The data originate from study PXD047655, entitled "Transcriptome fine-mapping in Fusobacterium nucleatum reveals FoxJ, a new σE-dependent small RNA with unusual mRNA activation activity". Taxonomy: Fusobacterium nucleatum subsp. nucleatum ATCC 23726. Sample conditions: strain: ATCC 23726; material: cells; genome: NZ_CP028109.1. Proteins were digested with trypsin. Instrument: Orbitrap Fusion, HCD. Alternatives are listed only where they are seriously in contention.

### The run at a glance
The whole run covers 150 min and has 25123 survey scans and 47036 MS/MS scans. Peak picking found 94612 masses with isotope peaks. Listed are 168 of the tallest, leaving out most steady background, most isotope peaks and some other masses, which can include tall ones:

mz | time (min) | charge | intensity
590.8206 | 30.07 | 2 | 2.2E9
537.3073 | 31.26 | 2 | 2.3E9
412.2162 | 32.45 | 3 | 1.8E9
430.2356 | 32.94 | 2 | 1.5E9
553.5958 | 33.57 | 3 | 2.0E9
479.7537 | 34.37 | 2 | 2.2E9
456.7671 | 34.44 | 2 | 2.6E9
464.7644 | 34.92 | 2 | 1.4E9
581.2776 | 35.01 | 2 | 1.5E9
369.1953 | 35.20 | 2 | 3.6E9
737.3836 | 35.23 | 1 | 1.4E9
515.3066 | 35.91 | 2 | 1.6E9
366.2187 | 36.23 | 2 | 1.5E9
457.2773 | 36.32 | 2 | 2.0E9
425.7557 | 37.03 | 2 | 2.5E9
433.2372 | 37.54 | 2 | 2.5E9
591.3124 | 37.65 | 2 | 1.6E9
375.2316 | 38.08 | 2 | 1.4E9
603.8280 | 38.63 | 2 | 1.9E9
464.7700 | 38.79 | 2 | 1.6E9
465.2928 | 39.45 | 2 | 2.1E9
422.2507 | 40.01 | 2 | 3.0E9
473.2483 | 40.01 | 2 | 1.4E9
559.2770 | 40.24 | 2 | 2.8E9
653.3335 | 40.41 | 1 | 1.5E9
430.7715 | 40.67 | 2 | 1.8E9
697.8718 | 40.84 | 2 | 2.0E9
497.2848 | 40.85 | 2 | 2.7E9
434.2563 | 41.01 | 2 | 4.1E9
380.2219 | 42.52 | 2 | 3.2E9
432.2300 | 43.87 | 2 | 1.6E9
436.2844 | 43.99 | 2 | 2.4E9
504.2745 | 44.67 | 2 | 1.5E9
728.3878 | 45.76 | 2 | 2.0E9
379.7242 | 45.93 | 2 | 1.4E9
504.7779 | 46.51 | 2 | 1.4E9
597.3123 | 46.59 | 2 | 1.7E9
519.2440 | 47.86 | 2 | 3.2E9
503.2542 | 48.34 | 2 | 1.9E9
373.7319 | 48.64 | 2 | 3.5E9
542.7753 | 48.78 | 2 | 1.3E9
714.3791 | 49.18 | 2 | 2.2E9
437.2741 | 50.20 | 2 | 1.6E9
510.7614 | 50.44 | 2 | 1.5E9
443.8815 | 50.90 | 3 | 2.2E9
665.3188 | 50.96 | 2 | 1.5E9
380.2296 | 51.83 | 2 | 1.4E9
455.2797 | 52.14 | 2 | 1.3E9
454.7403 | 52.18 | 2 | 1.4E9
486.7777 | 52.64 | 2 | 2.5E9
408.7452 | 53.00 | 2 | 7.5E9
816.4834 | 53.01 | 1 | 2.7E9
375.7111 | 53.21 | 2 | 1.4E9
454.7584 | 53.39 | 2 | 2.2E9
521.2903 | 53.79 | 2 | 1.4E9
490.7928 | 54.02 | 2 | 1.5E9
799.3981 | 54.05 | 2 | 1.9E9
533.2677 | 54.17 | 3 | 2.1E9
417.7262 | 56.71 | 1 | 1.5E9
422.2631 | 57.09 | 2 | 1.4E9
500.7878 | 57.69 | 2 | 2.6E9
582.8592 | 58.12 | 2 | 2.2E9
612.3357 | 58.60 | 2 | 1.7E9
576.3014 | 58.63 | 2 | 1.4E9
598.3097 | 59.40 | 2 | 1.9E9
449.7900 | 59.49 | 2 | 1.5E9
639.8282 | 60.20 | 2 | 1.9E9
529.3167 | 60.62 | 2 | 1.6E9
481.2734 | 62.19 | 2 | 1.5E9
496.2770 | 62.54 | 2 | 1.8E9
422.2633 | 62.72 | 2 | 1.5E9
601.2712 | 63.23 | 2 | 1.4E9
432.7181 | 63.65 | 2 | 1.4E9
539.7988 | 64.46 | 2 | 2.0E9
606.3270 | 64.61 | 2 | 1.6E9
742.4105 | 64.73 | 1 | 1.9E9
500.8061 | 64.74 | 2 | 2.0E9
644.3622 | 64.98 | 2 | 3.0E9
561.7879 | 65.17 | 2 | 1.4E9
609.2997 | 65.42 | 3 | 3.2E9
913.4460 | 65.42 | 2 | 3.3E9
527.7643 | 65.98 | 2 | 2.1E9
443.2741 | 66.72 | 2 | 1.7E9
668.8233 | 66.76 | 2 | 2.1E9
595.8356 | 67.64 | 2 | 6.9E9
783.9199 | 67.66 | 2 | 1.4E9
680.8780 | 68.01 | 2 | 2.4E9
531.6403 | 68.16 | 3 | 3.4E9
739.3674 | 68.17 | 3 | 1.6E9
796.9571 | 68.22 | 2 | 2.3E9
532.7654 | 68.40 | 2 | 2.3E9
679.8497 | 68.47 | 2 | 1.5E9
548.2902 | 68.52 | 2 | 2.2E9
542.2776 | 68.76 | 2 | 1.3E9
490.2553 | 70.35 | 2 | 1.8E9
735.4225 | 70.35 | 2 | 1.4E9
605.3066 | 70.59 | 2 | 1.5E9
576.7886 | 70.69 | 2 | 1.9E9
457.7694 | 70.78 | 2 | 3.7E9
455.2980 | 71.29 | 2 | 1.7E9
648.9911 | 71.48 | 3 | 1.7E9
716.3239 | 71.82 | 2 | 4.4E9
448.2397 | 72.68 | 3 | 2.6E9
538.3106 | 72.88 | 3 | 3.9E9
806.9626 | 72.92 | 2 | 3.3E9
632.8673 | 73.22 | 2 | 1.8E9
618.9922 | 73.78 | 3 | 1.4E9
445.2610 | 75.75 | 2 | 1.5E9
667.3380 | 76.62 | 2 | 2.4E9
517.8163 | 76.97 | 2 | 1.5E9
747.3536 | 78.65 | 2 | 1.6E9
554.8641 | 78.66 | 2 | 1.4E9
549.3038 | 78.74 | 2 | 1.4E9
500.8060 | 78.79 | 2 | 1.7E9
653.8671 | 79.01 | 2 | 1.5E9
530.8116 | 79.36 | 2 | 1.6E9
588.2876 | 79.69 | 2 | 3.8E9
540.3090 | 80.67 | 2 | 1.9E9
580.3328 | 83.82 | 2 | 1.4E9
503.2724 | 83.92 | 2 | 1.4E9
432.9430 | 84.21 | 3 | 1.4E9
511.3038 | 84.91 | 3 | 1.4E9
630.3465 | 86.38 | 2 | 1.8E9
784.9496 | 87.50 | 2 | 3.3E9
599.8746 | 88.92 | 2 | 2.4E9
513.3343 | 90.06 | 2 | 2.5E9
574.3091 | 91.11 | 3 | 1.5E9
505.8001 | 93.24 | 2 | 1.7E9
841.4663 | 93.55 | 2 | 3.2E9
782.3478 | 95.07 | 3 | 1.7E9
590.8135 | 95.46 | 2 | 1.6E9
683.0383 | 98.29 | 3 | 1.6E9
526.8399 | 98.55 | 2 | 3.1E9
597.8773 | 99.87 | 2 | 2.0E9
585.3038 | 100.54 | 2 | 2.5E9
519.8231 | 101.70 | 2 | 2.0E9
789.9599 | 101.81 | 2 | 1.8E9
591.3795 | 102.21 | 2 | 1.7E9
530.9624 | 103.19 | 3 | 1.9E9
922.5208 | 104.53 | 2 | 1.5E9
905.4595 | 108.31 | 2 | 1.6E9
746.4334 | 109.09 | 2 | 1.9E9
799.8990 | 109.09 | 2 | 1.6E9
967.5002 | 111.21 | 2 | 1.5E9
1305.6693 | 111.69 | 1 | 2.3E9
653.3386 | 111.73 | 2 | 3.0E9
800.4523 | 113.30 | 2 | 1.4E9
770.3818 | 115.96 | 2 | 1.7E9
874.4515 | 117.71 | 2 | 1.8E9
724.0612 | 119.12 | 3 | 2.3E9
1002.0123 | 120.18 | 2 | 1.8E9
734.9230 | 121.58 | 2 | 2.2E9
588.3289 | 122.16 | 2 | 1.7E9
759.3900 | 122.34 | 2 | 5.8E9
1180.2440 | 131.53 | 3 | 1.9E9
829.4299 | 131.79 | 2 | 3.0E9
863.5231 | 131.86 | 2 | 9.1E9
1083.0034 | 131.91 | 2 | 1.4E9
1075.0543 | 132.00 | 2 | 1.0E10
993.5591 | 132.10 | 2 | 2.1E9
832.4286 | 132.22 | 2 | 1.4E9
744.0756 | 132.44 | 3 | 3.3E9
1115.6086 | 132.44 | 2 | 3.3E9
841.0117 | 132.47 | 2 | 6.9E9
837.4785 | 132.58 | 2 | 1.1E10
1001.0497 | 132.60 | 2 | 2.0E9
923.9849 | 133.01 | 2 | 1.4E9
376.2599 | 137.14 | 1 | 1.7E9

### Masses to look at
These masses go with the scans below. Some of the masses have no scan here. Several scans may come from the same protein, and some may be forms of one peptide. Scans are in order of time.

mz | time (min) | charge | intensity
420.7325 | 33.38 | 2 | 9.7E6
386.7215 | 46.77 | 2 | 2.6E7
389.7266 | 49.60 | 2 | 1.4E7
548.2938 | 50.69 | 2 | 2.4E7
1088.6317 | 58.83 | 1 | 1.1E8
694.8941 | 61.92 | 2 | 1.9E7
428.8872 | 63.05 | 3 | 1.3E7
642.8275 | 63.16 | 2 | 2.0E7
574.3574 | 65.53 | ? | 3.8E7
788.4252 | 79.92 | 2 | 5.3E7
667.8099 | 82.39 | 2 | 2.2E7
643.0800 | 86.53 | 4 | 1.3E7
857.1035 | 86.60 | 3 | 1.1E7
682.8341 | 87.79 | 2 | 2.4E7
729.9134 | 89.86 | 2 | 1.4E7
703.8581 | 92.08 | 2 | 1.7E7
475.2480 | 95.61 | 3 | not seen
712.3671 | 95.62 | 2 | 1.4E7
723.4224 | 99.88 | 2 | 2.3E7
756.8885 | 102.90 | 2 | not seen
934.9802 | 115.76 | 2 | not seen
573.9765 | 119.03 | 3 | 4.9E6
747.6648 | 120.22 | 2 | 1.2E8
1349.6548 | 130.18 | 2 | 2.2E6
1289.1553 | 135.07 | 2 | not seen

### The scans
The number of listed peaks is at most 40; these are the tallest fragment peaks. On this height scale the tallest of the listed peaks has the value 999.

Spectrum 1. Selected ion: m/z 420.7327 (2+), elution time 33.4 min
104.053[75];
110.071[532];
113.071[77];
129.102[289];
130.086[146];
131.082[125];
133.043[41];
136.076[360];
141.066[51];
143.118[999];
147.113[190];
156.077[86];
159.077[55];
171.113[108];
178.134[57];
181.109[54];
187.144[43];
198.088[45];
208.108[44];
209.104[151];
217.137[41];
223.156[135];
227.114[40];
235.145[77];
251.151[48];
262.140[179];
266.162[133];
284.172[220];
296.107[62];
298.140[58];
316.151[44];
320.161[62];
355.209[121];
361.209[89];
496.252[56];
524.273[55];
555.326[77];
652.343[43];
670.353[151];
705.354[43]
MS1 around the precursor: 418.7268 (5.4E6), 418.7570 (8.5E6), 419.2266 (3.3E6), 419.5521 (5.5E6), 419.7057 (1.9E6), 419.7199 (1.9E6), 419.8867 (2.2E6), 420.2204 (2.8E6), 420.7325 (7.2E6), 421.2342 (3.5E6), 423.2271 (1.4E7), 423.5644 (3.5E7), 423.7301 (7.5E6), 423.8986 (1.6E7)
Possible sequences:
1. GIDSIAHK, 0.99
From: DNA protecting protein DprA (dprA, D5RCN2)
What each peak is: immonium H (110.071), y1-H2O (129.102), y1-NH3 (130.086), a2 (143.118), y1 (147.113), b2 (171.113), int AH-CO (181.109), int AH (209.104), y2-H2O (266.162), y2 (284.172), int IDS-H2O (298.140), int IDS (316.151), y3 (355.209), y5 (555.326), y6-H2O (652.343), y6 (670.353)

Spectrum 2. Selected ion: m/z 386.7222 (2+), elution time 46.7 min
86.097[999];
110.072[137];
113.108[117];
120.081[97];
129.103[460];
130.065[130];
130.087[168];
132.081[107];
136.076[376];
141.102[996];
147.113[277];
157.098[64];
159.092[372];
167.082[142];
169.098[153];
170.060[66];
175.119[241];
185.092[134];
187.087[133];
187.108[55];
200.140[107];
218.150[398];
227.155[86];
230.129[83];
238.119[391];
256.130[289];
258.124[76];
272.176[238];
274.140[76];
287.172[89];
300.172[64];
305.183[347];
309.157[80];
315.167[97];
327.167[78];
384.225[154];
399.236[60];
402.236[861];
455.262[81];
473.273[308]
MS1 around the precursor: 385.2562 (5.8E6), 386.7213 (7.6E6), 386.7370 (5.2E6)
Possible sequences:
1. IWAPSAK, 0.99
From: 1,4-alpha-glucan branching enzyme GlgB (glgB, Q8RF62)
What each peak is: immonium L/I (86.097), y1-H2O (129.103), y1-NH3 (130.087), int AP-CO (141.102), y1 (147.113), int PS-CO (157.098), immonium W (159.092), int PS-H2O (167.082), int AP (169.098), int PS (185.092), y2-H2O (200.140), y2 (218.150), int WA-CO (230.129), int APS-H2O (238.119), int APS (256.130), int WA (258.124), a2 (272.176), y3-H2O (287.172), b2 (300.172), y3 (305.183), int APSA (327.167), y4-H2O (384.225), y4 (402.236), y5-H2O (455.262), y5 (473.273)

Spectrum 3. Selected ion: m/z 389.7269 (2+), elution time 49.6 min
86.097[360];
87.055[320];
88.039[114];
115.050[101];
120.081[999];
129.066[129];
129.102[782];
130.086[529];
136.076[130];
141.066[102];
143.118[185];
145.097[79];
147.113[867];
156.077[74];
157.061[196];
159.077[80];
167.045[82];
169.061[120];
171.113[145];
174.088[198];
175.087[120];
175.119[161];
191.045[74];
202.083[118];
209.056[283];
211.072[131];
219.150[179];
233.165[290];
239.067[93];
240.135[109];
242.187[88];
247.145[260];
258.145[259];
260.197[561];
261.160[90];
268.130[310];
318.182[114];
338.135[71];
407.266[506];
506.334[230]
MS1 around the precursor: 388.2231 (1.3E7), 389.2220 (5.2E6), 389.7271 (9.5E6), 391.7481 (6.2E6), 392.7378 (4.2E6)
Possible sequences:
1. NSAVFLK, 0.99
From: 1,4-alpha-glucan branching enzyme GlgB (glgB, Q8RF62)
What each peak is: immonium L/I (86.097), a1 (87.055), immonium F (120.081), y1-H2O (129.102), y1-NH3 (130.086), int SA-H2O (141.066), int AV-CO (143.118), y1 (147.113), int SA (159.077), int AV (171.113), a2 (174.088), b2 (202.083), int VF-CO (219.150), int FL-CO (233.165), int SAV-H2O (240.135), y2-H2O (242.187), int VF (247.145), int SAV (258.145), y2 (260.197), int FL (261.160), int AVF (318.182), y3 (407.266), y4 (506.334)

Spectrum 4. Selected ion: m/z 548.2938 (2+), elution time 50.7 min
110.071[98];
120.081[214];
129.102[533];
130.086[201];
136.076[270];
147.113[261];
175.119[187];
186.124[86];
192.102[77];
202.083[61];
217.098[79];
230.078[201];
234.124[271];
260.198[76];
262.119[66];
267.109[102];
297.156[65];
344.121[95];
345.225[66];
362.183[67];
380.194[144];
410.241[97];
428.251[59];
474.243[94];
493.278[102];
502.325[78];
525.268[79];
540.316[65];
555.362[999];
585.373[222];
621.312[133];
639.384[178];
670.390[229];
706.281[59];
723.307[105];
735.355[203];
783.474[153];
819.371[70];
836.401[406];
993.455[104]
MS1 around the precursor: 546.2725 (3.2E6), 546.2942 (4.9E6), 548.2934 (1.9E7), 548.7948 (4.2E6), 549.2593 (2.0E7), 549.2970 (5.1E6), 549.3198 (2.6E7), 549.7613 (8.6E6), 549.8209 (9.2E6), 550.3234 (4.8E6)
Possible sequences:
1. NDNIHELIK, 0.99
From: Uncharacterized protein (HMPREF0397_1321, D5RDN6)
What each peak is: immonium H (110.071), y1-H2O (129.102), y1-NH3 (130.086), y1 (147.113), a2 (202.083), b2 (230.078), y2 (260.198), b3 (344.121), int IHE-H2O (362.183), int IHE (380.194), int IHEL (493.278), y4 (502.325), y5 (639.384), b6-NH3 (706.281), b6 (723.307), b7-NH3 (819.371)
Further peaks fit a co-eluting peptide: NFTNFNNAR (2+, m/z 549.26): y1 (175.119), b2 (262.119), y4 (474.243), y5 (621.312), y6 (735.355), y7 (836.401)

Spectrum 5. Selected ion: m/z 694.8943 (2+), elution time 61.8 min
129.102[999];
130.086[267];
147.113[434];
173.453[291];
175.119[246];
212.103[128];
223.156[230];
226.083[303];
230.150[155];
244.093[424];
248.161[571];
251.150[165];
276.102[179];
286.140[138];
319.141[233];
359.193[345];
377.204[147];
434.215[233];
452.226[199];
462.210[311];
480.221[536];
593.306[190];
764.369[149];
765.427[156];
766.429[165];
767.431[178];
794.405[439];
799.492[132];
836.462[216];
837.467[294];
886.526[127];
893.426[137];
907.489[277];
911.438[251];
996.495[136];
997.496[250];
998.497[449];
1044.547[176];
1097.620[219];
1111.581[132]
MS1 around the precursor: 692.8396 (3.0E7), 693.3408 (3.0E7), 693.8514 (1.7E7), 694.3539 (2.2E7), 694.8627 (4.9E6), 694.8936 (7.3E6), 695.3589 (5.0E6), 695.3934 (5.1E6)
Possible sequences:
1. KYPNSPTVELIK, 0.90
From: Uncharacterized protein (HMPREF0397_1321, D5RDN6)
What each peak is: y1-H2O (129.102), y1-NH3 (130.086), y1 (147.113), y7 (799.492), y8 (886.526), b9-H2O (998.497), y10 (1097.620), b10-H2O (1111.581)
Further peaks fit a co-eluting peptide: ENVHIGNFVETK (2+, m/z 693.85): b2 (244.093), y2 (248.161), y3 (377.204), b4 (480.221), b5 (593.306), b7 (764.369), y7 (794.405), y8 (907.489), b8 (911.438), y9 (1044.547)

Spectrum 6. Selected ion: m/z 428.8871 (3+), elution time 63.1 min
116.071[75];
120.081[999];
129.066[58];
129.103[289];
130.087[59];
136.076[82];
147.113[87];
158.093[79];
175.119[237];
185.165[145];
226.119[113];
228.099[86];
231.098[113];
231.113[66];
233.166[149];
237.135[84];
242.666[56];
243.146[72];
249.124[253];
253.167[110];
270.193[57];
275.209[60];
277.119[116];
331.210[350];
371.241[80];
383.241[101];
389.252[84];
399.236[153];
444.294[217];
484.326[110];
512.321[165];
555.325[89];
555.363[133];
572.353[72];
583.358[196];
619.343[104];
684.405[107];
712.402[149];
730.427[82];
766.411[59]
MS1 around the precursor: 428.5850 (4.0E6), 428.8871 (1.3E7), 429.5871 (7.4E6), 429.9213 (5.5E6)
Possible sequences:
1. LFEEFTENKK, 0.99
From: Uncharacterized protein (HMPREF0397_1321, D5RDN6)
What each peak is: immonium F (120.081), y1-H2O (129.103), y1-NH3 (130.087), y1 (147.113), a2 (233.166), y2 (275.209), y3-H2O (371.241), y3 (389.252), y5 (619.343), y6 (766.411)
Further peaks fit a co-eluting peptide: LRELAEQLGVR (3+, m/z 428.59): y1 (175.119), b2 (270.193), y3 (331.210), b3 (399.236), y4 (444.294), b4 (512.321), y5 (572.353), b5 (583.358), b6 (712.402)

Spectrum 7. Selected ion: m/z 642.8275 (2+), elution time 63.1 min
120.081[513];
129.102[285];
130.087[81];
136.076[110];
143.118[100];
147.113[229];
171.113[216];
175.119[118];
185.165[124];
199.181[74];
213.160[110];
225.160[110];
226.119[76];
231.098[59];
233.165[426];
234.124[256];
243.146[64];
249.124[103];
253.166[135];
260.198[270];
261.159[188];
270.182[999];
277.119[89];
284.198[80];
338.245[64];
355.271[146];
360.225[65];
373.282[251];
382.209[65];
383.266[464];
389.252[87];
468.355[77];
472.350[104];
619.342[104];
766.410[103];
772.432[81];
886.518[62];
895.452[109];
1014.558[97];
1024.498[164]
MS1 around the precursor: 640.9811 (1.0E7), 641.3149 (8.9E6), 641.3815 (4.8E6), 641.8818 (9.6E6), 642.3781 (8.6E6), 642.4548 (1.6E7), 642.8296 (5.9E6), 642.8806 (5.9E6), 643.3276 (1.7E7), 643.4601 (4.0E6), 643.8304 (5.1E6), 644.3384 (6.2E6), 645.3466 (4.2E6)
Same neutral mass as scan 6, at another charge and at about the same time. The peaks in common include that scan's y1, y3, y5 and y6.
Possible sequences:
1. LFEEFTENKK, 0.99
From: Uncharacterized protein (HMPREF0397_1321, D5RDN6)
What each peak is: immonium F (120.081), y1-H2O (129.102), y1-NH3 (130.087), y1 (147.113), a2 (233.165), b2 (261.159), y3 (389.252), y5 (619.342), y6 (766.410), y7 (895.452), y8 (1024.498)

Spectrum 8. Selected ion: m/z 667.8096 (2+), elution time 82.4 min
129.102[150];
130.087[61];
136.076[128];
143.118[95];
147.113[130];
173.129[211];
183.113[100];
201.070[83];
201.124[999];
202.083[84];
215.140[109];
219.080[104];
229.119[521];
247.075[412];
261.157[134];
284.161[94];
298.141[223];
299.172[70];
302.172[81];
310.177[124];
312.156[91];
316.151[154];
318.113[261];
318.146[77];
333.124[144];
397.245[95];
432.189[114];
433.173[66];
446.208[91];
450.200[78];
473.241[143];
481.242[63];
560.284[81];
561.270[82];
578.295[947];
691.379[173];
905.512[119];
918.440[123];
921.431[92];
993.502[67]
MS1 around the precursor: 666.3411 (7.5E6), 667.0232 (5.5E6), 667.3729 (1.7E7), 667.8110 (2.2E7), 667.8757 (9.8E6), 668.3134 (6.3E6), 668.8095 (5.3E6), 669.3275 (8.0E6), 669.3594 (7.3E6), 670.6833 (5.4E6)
Possible sequences:
1. MDAVSNMLYYK, 0.99
From: 1,4-alpha-glucan branching enzyme GlgB (glgB, Q8RF62)
What each peak is: y1-H2O (129.102), y1-NH3 (130.087), immonium Y (136.076), y1 (147.113), a2 (219.080), b2 (247.075), y2 (310.177), b3 (318.113), int SNM (333.124), int VSNM (432.189), int SNML (446.208), y3 (473.241), y7 (918.440)

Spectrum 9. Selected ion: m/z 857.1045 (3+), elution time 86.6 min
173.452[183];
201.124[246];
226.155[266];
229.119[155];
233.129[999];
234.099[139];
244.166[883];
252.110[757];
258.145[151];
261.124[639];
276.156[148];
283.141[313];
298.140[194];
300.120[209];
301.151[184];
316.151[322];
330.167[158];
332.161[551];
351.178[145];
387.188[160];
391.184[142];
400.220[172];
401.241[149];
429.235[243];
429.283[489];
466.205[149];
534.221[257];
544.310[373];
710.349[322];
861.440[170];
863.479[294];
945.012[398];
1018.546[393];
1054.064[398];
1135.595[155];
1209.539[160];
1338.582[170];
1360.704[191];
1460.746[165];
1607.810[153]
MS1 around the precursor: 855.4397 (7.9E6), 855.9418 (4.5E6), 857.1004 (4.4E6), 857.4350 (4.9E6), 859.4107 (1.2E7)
Possible sequences:
1. SDPYAFYSELRPQTASIVN(deam)GKPK, 0.90
From: 1,4-alpha-glucan branching enzyme GlgB (glgB, Q8RF62)
What each peak is: y2-H2O (226.155), y2 (244.166), int QTA-H2O (283.141), b3 (300.120), int QTA (301.151), int SEL (330.167), int PYA (332.161), int VN(deam)GK (400.220), y4 (429.283), b5 (534.221), y5 (544.310), y16 2+ (863.479), y17 2+ (945.012), y18 2+ (1018.546), y19 2+ (1054.064), y20 2+ (1135.595)

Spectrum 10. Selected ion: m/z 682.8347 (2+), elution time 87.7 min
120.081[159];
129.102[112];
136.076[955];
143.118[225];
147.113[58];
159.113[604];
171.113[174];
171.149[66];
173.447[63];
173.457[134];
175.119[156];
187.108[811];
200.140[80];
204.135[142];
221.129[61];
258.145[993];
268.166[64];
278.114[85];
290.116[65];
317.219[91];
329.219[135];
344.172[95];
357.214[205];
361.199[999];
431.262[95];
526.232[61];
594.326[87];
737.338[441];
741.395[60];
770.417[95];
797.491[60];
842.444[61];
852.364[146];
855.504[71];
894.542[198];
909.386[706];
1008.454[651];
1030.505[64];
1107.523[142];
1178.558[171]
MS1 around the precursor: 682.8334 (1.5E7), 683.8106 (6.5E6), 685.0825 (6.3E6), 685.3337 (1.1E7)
Possible sequences:
1. SVAVVGDFNDWR, 0.99
From: 1,4-alpha-glucan branching enzyme GlgB (glgB, Q8RF62)
What each peak is: immonium F (120.081), int VA-CO (143.118), a2 (159.113), int VA (171.113), y1 (175.119), b2 (187.108), b3 (258.145), a4 (329.219), y2-NH3 (344.172), b4 (357.214), y2 (361.199), y5 (737.338), y6 (852.364), y7 (909.386), y8 (1008.454), y9 (1107.523), y10 (1178.558)

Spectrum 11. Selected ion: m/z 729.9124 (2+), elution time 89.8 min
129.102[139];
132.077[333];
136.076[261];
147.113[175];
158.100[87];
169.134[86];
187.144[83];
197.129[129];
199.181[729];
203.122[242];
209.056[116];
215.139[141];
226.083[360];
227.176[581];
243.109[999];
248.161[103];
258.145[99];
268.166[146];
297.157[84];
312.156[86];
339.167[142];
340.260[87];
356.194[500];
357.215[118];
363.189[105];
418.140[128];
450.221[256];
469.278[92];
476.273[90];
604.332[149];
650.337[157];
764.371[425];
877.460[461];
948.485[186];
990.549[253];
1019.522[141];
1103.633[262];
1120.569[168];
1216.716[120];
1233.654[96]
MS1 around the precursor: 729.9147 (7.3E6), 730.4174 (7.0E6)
Possible sequences:
1. NQILILNSLSSEK, 0.50
2. NQLLILNSLSSEK, 0.50
I/L variants: identical fragment masses.
From: DNA protecting protein DprA (dprA, D5RCN2)
What each peak is under the best match: y1-H2O (129.102), y1 (147.113), b2-NH3 (226.083), b2 (243.109), y2-H2O (258.145), b3-NH3 (339.167), b3 (356.194), y3 (363.189), y4 (450.221), b4 (469.278), y6 (650.337), y8 (877.460), y9 (990.549), y10 (1103.633), y11 (1216.716)
Further peaks fit a co-eluting peptide: LIITAAIC(cam)GAEVTK (2+, m/z 730.41): b2 (227.176), y2 (248.161), b3 (340.260), y4 (476.273), y6 (604.332), y9 (948.485), y10 (1019.522), y11 (1120.569), y12 (1233.654)

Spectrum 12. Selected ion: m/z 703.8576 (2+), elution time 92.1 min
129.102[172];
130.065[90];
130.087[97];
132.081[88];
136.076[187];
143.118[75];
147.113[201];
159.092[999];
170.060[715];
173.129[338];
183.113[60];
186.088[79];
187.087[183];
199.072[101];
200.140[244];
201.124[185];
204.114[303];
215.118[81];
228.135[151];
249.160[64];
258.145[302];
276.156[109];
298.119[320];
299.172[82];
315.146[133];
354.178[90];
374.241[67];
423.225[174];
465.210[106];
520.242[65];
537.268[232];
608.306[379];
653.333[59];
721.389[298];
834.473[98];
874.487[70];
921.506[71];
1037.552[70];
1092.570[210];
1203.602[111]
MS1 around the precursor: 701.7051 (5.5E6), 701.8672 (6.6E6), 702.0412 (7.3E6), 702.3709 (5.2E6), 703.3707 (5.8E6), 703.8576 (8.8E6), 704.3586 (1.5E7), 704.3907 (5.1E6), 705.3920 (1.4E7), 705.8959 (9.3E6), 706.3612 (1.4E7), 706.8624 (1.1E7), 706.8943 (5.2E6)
Possible sequences:
1. WQGNSIIANFEK, 0.99
From: Uncharacterized protein (HMPREF0397_1321, D5RDN6)
What each peak is: y1-H2O (129.102), y1-NH3 (130.087), y1 (147.113), immonium W (159.092), int SI-CO (173.129), int SI-H2O (183.113), int QG (186.088), int SI (201.124), y2-H2O (258.145), y2 (276.156), b2-NH3 (298.119), int IAN (299.172), b2 (315.146), y3 (423.225), y4-NH3 (520.242), y4 (537.268), y5 (608.306), y6 (721.389), y7 (834.473), y8 (921.506), y10 (1092.570), y11-NH3 (1203.602)

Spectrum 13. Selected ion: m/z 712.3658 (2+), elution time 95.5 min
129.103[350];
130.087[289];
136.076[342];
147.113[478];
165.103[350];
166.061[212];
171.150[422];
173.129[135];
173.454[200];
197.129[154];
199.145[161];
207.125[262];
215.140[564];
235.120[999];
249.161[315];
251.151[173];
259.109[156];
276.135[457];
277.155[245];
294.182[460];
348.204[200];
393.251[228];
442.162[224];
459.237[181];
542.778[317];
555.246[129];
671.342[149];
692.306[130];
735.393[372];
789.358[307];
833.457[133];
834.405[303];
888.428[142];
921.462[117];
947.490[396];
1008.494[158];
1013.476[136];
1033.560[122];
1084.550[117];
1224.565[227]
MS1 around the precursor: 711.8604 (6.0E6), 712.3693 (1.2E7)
Possible sequences:
1. ELPHLYYDVFK, 0.99
From: Uncharacterized protein (HMPREF0397_1321, D5RDN6)
What each peak is: y1-H2O (129.103), y1-NH3 (130.087), immonium Y (136.076), y1 (147.113), int PH-CO (207.125), a2 (215.140), int PH (235.120), int HL (251.151), y2-NH3 (277.155), y2 (294.182), int LPH (348.204), y3 (393.251), int YYD (442.162), b4-H2O (459.237), y8 2+ (542.778), int LYYD (555.246), y5 (671.342), int PHLYYD (789.358), y6 (834.405), y7 (947.490), b8-H2O (1013.476), y8 (1084.550)
Further peaks fit a co-eluting peptide: VVDTSADWFNIR (2+, m/z 711.86): b2 (199.145), y5 (735.393), y7 (921.462), y8 (1008.494), y10 (1224.565)

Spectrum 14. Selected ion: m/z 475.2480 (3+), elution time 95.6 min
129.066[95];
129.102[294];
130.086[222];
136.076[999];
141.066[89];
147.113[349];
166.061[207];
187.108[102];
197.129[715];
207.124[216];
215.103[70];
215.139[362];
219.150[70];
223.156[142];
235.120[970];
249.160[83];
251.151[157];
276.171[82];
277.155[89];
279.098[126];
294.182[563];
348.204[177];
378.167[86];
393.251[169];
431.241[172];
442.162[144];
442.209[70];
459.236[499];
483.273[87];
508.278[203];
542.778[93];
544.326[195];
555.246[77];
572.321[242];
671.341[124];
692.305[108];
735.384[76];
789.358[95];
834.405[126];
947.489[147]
Same neutral mass as scan 13, in a different charge state and at about the same time. Recurring here: that scan's y1, y2, y3, y5, y6, y7 and y8 2+.
Possible sequences:
1. ELPHLYYDVFK, 0.99
From: Uncharacterized protein (HMPREF0397_1321, D5RDN6)
What each peak is: y1-H2O (129.102), y1-NH3 (130.086), immonium Y (136.076), y1 (147.113), int DV-CO (187.108), y3 2+ (197.129), int PH-CO (207.124), int DV (215.103), a2 (215.139), int HL-CO (223.156), int PH (235.120), int HL (251.151), y2-H2O (276.171), y2-NH3 (277.155), int YD (279.098), y2 (294.182), int LPH (348.204), int YDV (378.167), y3 (393.251), int YYD (442.162), b4-H2O (459.236), y4 (508.278), y8 2+ (542.778), int LYYD (555.246), b5-H2O (572.321), y5 (671.341), b6-H2O (735.384), int PHLYYD (789.358), y6 (834.405), y7 (947.489)

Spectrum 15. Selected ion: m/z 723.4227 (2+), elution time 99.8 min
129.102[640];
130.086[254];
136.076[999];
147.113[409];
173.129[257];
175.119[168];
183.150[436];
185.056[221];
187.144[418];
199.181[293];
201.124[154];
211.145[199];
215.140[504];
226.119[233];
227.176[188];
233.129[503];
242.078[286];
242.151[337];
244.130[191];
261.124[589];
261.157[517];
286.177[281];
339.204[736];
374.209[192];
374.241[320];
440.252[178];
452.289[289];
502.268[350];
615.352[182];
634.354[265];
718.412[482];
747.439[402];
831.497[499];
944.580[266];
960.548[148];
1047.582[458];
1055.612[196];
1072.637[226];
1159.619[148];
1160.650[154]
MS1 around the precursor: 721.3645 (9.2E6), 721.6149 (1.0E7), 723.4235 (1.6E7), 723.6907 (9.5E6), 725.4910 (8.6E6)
Possible sequences:
1. YPIQIIGSSILNK, 0.99
From: Uncharacterized protein (HMPREF0397_1321, D5RDN6)
What each peak is: y1-H2O (129.102), y1-NH3 (130.086), immonium Y (136.076), y1 (147.113), int SI-CO (173.129), int PI-CO (183.150), int II-CO (199.181), int SI (201.124), int PI (211.145), int II (227.176), a2 (233.129), int IQ (242.151), y2-NH3 (244.130), b2 (261.124), y2 (261.157), int PIQ (339.204), b3 (374.209), y3 (374.241), int PIQI (452.289), b4 (502.268), b5 (615.352), y7 (718.412), y8 (831.497), y9 (944.580), y10-NH3 (1055.612), y10 (1072.637)

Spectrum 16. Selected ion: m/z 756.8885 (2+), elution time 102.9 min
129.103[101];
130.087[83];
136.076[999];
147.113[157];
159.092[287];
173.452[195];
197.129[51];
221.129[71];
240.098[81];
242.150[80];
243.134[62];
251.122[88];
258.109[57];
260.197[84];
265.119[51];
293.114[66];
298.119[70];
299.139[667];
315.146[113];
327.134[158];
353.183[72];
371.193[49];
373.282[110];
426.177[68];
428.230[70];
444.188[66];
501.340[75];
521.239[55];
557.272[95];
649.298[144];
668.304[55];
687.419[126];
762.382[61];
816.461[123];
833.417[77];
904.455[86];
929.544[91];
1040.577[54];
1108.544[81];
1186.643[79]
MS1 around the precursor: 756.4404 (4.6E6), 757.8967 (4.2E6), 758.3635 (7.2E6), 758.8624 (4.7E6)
Possible sequences:
1. YYEQLEWQLLK, 0.99
From: 1,4-alpha-glucan branching enzyme GlgB (glgB, Q8RF62)
What each peak is: y1-H2O (129.103), y1-NH3 (130.087), immonium Y (136.076), y1 (147.113), immonium W (159.092), int EQ-H2O (240.098), int QL (242.150), int LE (243.134), int EQ (258.109), y2 (260.197), int YE-CO (265.119), int YE (293.114), a2 (299.139), int WQ (315.146), b2 (327.134), int EQL-H2O (353.183), int EQL (371.193), y3 (373.282), int EWQ-H2O (426.177), int WQL (428.230), int EWQ (444.188), y4 (501.340), int QLEW (557.272), y5 (687.419), y6 (816.461), y7 (929.544), y8-NH3 (1040.577), y9 (1186.643)
Further peaks fit a co-eluting peptide: GYWGFAALGAGGEMK (2+, m/z 757.86): y5 (521.239), y7 (649.298), y8 (762.382), y9 (833.417), y10 (904.455), y12 (1108.544)

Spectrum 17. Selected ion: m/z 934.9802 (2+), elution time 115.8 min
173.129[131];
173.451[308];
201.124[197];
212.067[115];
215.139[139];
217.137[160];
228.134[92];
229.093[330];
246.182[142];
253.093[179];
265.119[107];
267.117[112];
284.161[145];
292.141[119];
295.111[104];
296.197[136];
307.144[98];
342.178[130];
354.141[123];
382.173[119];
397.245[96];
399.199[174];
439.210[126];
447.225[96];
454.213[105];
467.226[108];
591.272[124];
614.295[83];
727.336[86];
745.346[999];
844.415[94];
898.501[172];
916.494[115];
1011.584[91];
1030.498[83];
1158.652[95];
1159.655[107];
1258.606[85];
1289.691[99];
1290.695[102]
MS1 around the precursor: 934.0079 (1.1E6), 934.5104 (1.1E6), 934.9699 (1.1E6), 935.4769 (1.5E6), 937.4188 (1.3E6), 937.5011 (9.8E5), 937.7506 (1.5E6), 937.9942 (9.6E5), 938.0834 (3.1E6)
Possible sequences:
1. NNLGVILDWVPGHFC(cam)K, 0.99
From: 1,4-alpha-glucan branching enzyme GlgB (glgB, Q8RF62)
What each peak is: b2-NH3 (212.067), int NL (228.134), b2 (229.093), int PGH (292.141), y2 (307.144), b3 (342.178), b4-NH3 (382.173), b4 (399.199), int PGHF (439.210), y3 (454.213), y4 (591.272), y6 (745.346), y7 (844.415), y8 (1030.498), y10 (1258.606)
Further peaks fit a co-eluting peptide: LSLTYMFITHDLSVVK (2+, m/z 934.01): b2 (201.124), y2 (246.182), y8 (898.501), y9 (1011.584), y10 (1158.652), y11 (1289.691)

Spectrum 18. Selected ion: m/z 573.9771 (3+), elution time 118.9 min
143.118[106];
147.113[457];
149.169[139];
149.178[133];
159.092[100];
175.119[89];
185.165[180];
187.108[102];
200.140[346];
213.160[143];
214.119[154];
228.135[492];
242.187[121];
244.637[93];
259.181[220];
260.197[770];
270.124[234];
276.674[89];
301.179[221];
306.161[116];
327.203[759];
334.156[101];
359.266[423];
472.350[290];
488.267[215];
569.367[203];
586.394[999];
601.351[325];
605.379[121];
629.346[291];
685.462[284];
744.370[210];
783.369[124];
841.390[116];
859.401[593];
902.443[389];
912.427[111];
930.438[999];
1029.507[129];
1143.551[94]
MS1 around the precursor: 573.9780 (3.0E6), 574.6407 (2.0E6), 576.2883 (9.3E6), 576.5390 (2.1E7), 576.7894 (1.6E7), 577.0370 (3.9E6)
Possible sequences: unknown

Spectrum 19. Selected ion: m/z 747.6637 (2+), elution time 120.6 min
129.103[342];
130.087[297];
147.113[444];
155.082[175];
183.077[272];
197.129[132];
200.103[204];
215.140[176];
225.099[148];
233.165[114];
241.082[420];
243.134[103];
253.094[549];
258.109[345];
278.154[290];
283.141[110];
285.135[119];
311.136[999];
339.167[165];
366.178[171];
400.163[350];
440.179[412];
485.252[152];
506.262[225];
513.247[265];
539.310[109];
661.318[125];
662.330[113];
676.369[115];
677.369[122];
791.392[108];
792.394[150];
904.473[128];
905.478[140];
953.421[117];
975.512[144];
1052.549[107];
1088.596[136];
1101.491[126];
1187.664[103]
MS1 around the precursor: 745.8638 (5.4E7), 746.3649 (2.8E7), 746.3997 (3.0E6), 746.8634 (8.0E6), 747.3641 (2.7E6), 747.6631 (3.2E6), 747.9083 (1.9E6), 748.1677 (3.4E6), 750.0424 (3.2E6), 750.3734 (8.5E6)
Possible sequences: no peptide assigned

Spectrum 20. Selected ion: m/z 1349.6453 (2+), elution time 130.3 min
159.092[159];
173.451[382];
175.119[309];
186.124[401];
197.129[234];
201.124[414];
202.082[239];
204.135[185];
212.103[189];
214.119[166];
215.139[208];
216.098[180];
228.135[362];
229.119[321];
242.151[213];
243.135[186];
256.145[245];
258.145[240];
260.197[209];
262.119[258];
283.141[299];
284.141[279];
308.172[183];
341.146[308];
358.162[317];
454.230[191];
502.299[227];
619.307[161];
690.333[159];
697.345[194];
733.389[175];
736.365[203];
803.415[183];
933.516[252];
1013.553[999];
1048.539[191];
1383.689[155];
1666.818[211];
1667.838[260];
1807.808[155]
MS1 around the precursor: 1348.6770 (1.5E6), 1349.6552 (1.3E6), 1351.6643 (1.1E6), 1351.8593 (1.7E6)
Possible sequences:
1. NSDVFNEDLLSFAYNVHGLGMDLK, 0.40
From: Uncharacterized protein (HMPREF0397_1321, D5RDN6), if the peptide is right
What each peak is: b2 (202.082), y2 (260.197), y7 (733.389)

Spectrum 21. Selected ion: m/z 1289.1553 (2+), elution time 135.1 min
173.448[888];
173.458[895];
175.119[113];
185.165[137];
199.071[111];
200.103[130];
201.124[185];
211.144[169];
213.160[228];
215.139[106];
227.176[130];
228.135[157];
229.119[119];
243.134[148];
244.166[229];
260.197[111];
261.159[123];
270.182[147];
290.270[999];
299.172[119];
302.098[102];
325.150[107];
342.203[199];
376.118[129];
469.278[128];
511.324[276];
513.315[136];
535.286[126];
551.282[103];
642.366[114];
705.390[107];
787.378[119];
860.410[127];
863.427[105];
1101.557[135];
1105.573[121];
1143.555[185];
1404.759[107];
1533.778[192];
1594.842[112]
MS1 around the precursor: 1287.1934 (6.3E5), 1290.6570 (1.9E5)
Possible sequences: none found

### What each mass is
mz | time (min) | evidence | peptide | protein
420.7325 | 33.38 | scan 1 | GIDSIAHK | dprA
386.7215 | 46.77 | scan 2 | IWAPSAK | glgB
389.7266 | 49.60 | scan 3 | NSAVFLK | glgB
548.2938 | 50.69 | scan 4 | NDNIHELIK | Uncharacterized protein (D5RDN6)
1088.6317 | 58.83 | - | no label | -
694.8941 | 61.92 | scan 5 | KYPNSPTVELIK | Uncharacterized protein (D5RDN6)
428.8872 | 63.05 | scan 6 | LFEEFTENKK | Uncharacterized protein (D5RDN6)
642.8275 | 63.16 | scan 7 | LFEEFTENKK | Uncharacterized protein (D5RDN6)
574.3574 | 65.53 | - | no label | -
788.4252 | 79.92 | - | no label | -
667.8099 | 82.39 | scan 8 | MDAVSNMLYYK | glgB
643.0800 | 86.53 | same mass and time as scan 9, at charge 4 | SDPYAFYSELRPQTASIVN(deam)GKPK | glgB
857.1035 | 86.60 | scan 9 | SDPYAFYSELRPQTASIVN(deam)GKPK | glgB
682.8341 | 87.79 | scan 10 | SVAVVGDFNDWR | glgB
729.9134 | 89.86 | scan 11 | NQILILNSLSSEK (I or L uncertain) | dprA
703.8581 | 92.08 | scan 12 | WQGNSIIANFEK | Uncharacterized protein (D5RDN6)
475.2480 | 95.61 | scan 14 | ELPHLYYDVFK | Uncharacterized protein (D5RDN6)
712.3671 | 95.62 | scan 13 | ELPHLYYDVFK | Uncharacterized protein (D5RDN6)
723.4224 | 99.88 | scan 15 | YPIQIIGSSILNK | Uncharacterized protein (D5RDN6)
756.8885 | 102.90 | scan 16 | YYEQLEWQLLK | glgB
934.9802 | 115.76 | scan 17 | NNLGVILDWVPGHFC(cam)K | glgB
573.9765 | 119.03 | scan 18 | no label | -
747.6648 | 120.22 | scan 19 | no label | -
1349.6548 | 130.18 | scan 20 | NSDVFNEDLLSFAYNVHGLGMDLK (only a guess) | Uncharacterized protein (D5RDN6), if the peptide is right
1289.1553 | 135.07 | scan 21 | no label | -

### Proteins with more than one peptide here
- Scans 1 and 11: 2 peptides of DNA protecting protein DprA (dprA, D5RCN2). These scans cover residues 83-90 and 235-247 of its 288 residues.
- Scans 2, 3, 8, 9, 10, 16 and 17: 7 peptides of 1,4-alpha-glucan branching enzyme GlgB (glgB, Q8RF62). These scans cover residues 38-56, 100-122, 226-241, 301-311, 465-475 and 602-608 of its 611 residues.
- Scans 4, 5, 6, 7, 12, 13, 14 and 15: 6 peptides of Uncharacterized protein (HMPREF0397_1321, D5RDN6). These scans cover residues 39-48, 131-141, 245-256, 264-272, 328-340 and 473-484 of its 506 residues. Scan 20 may belong here too.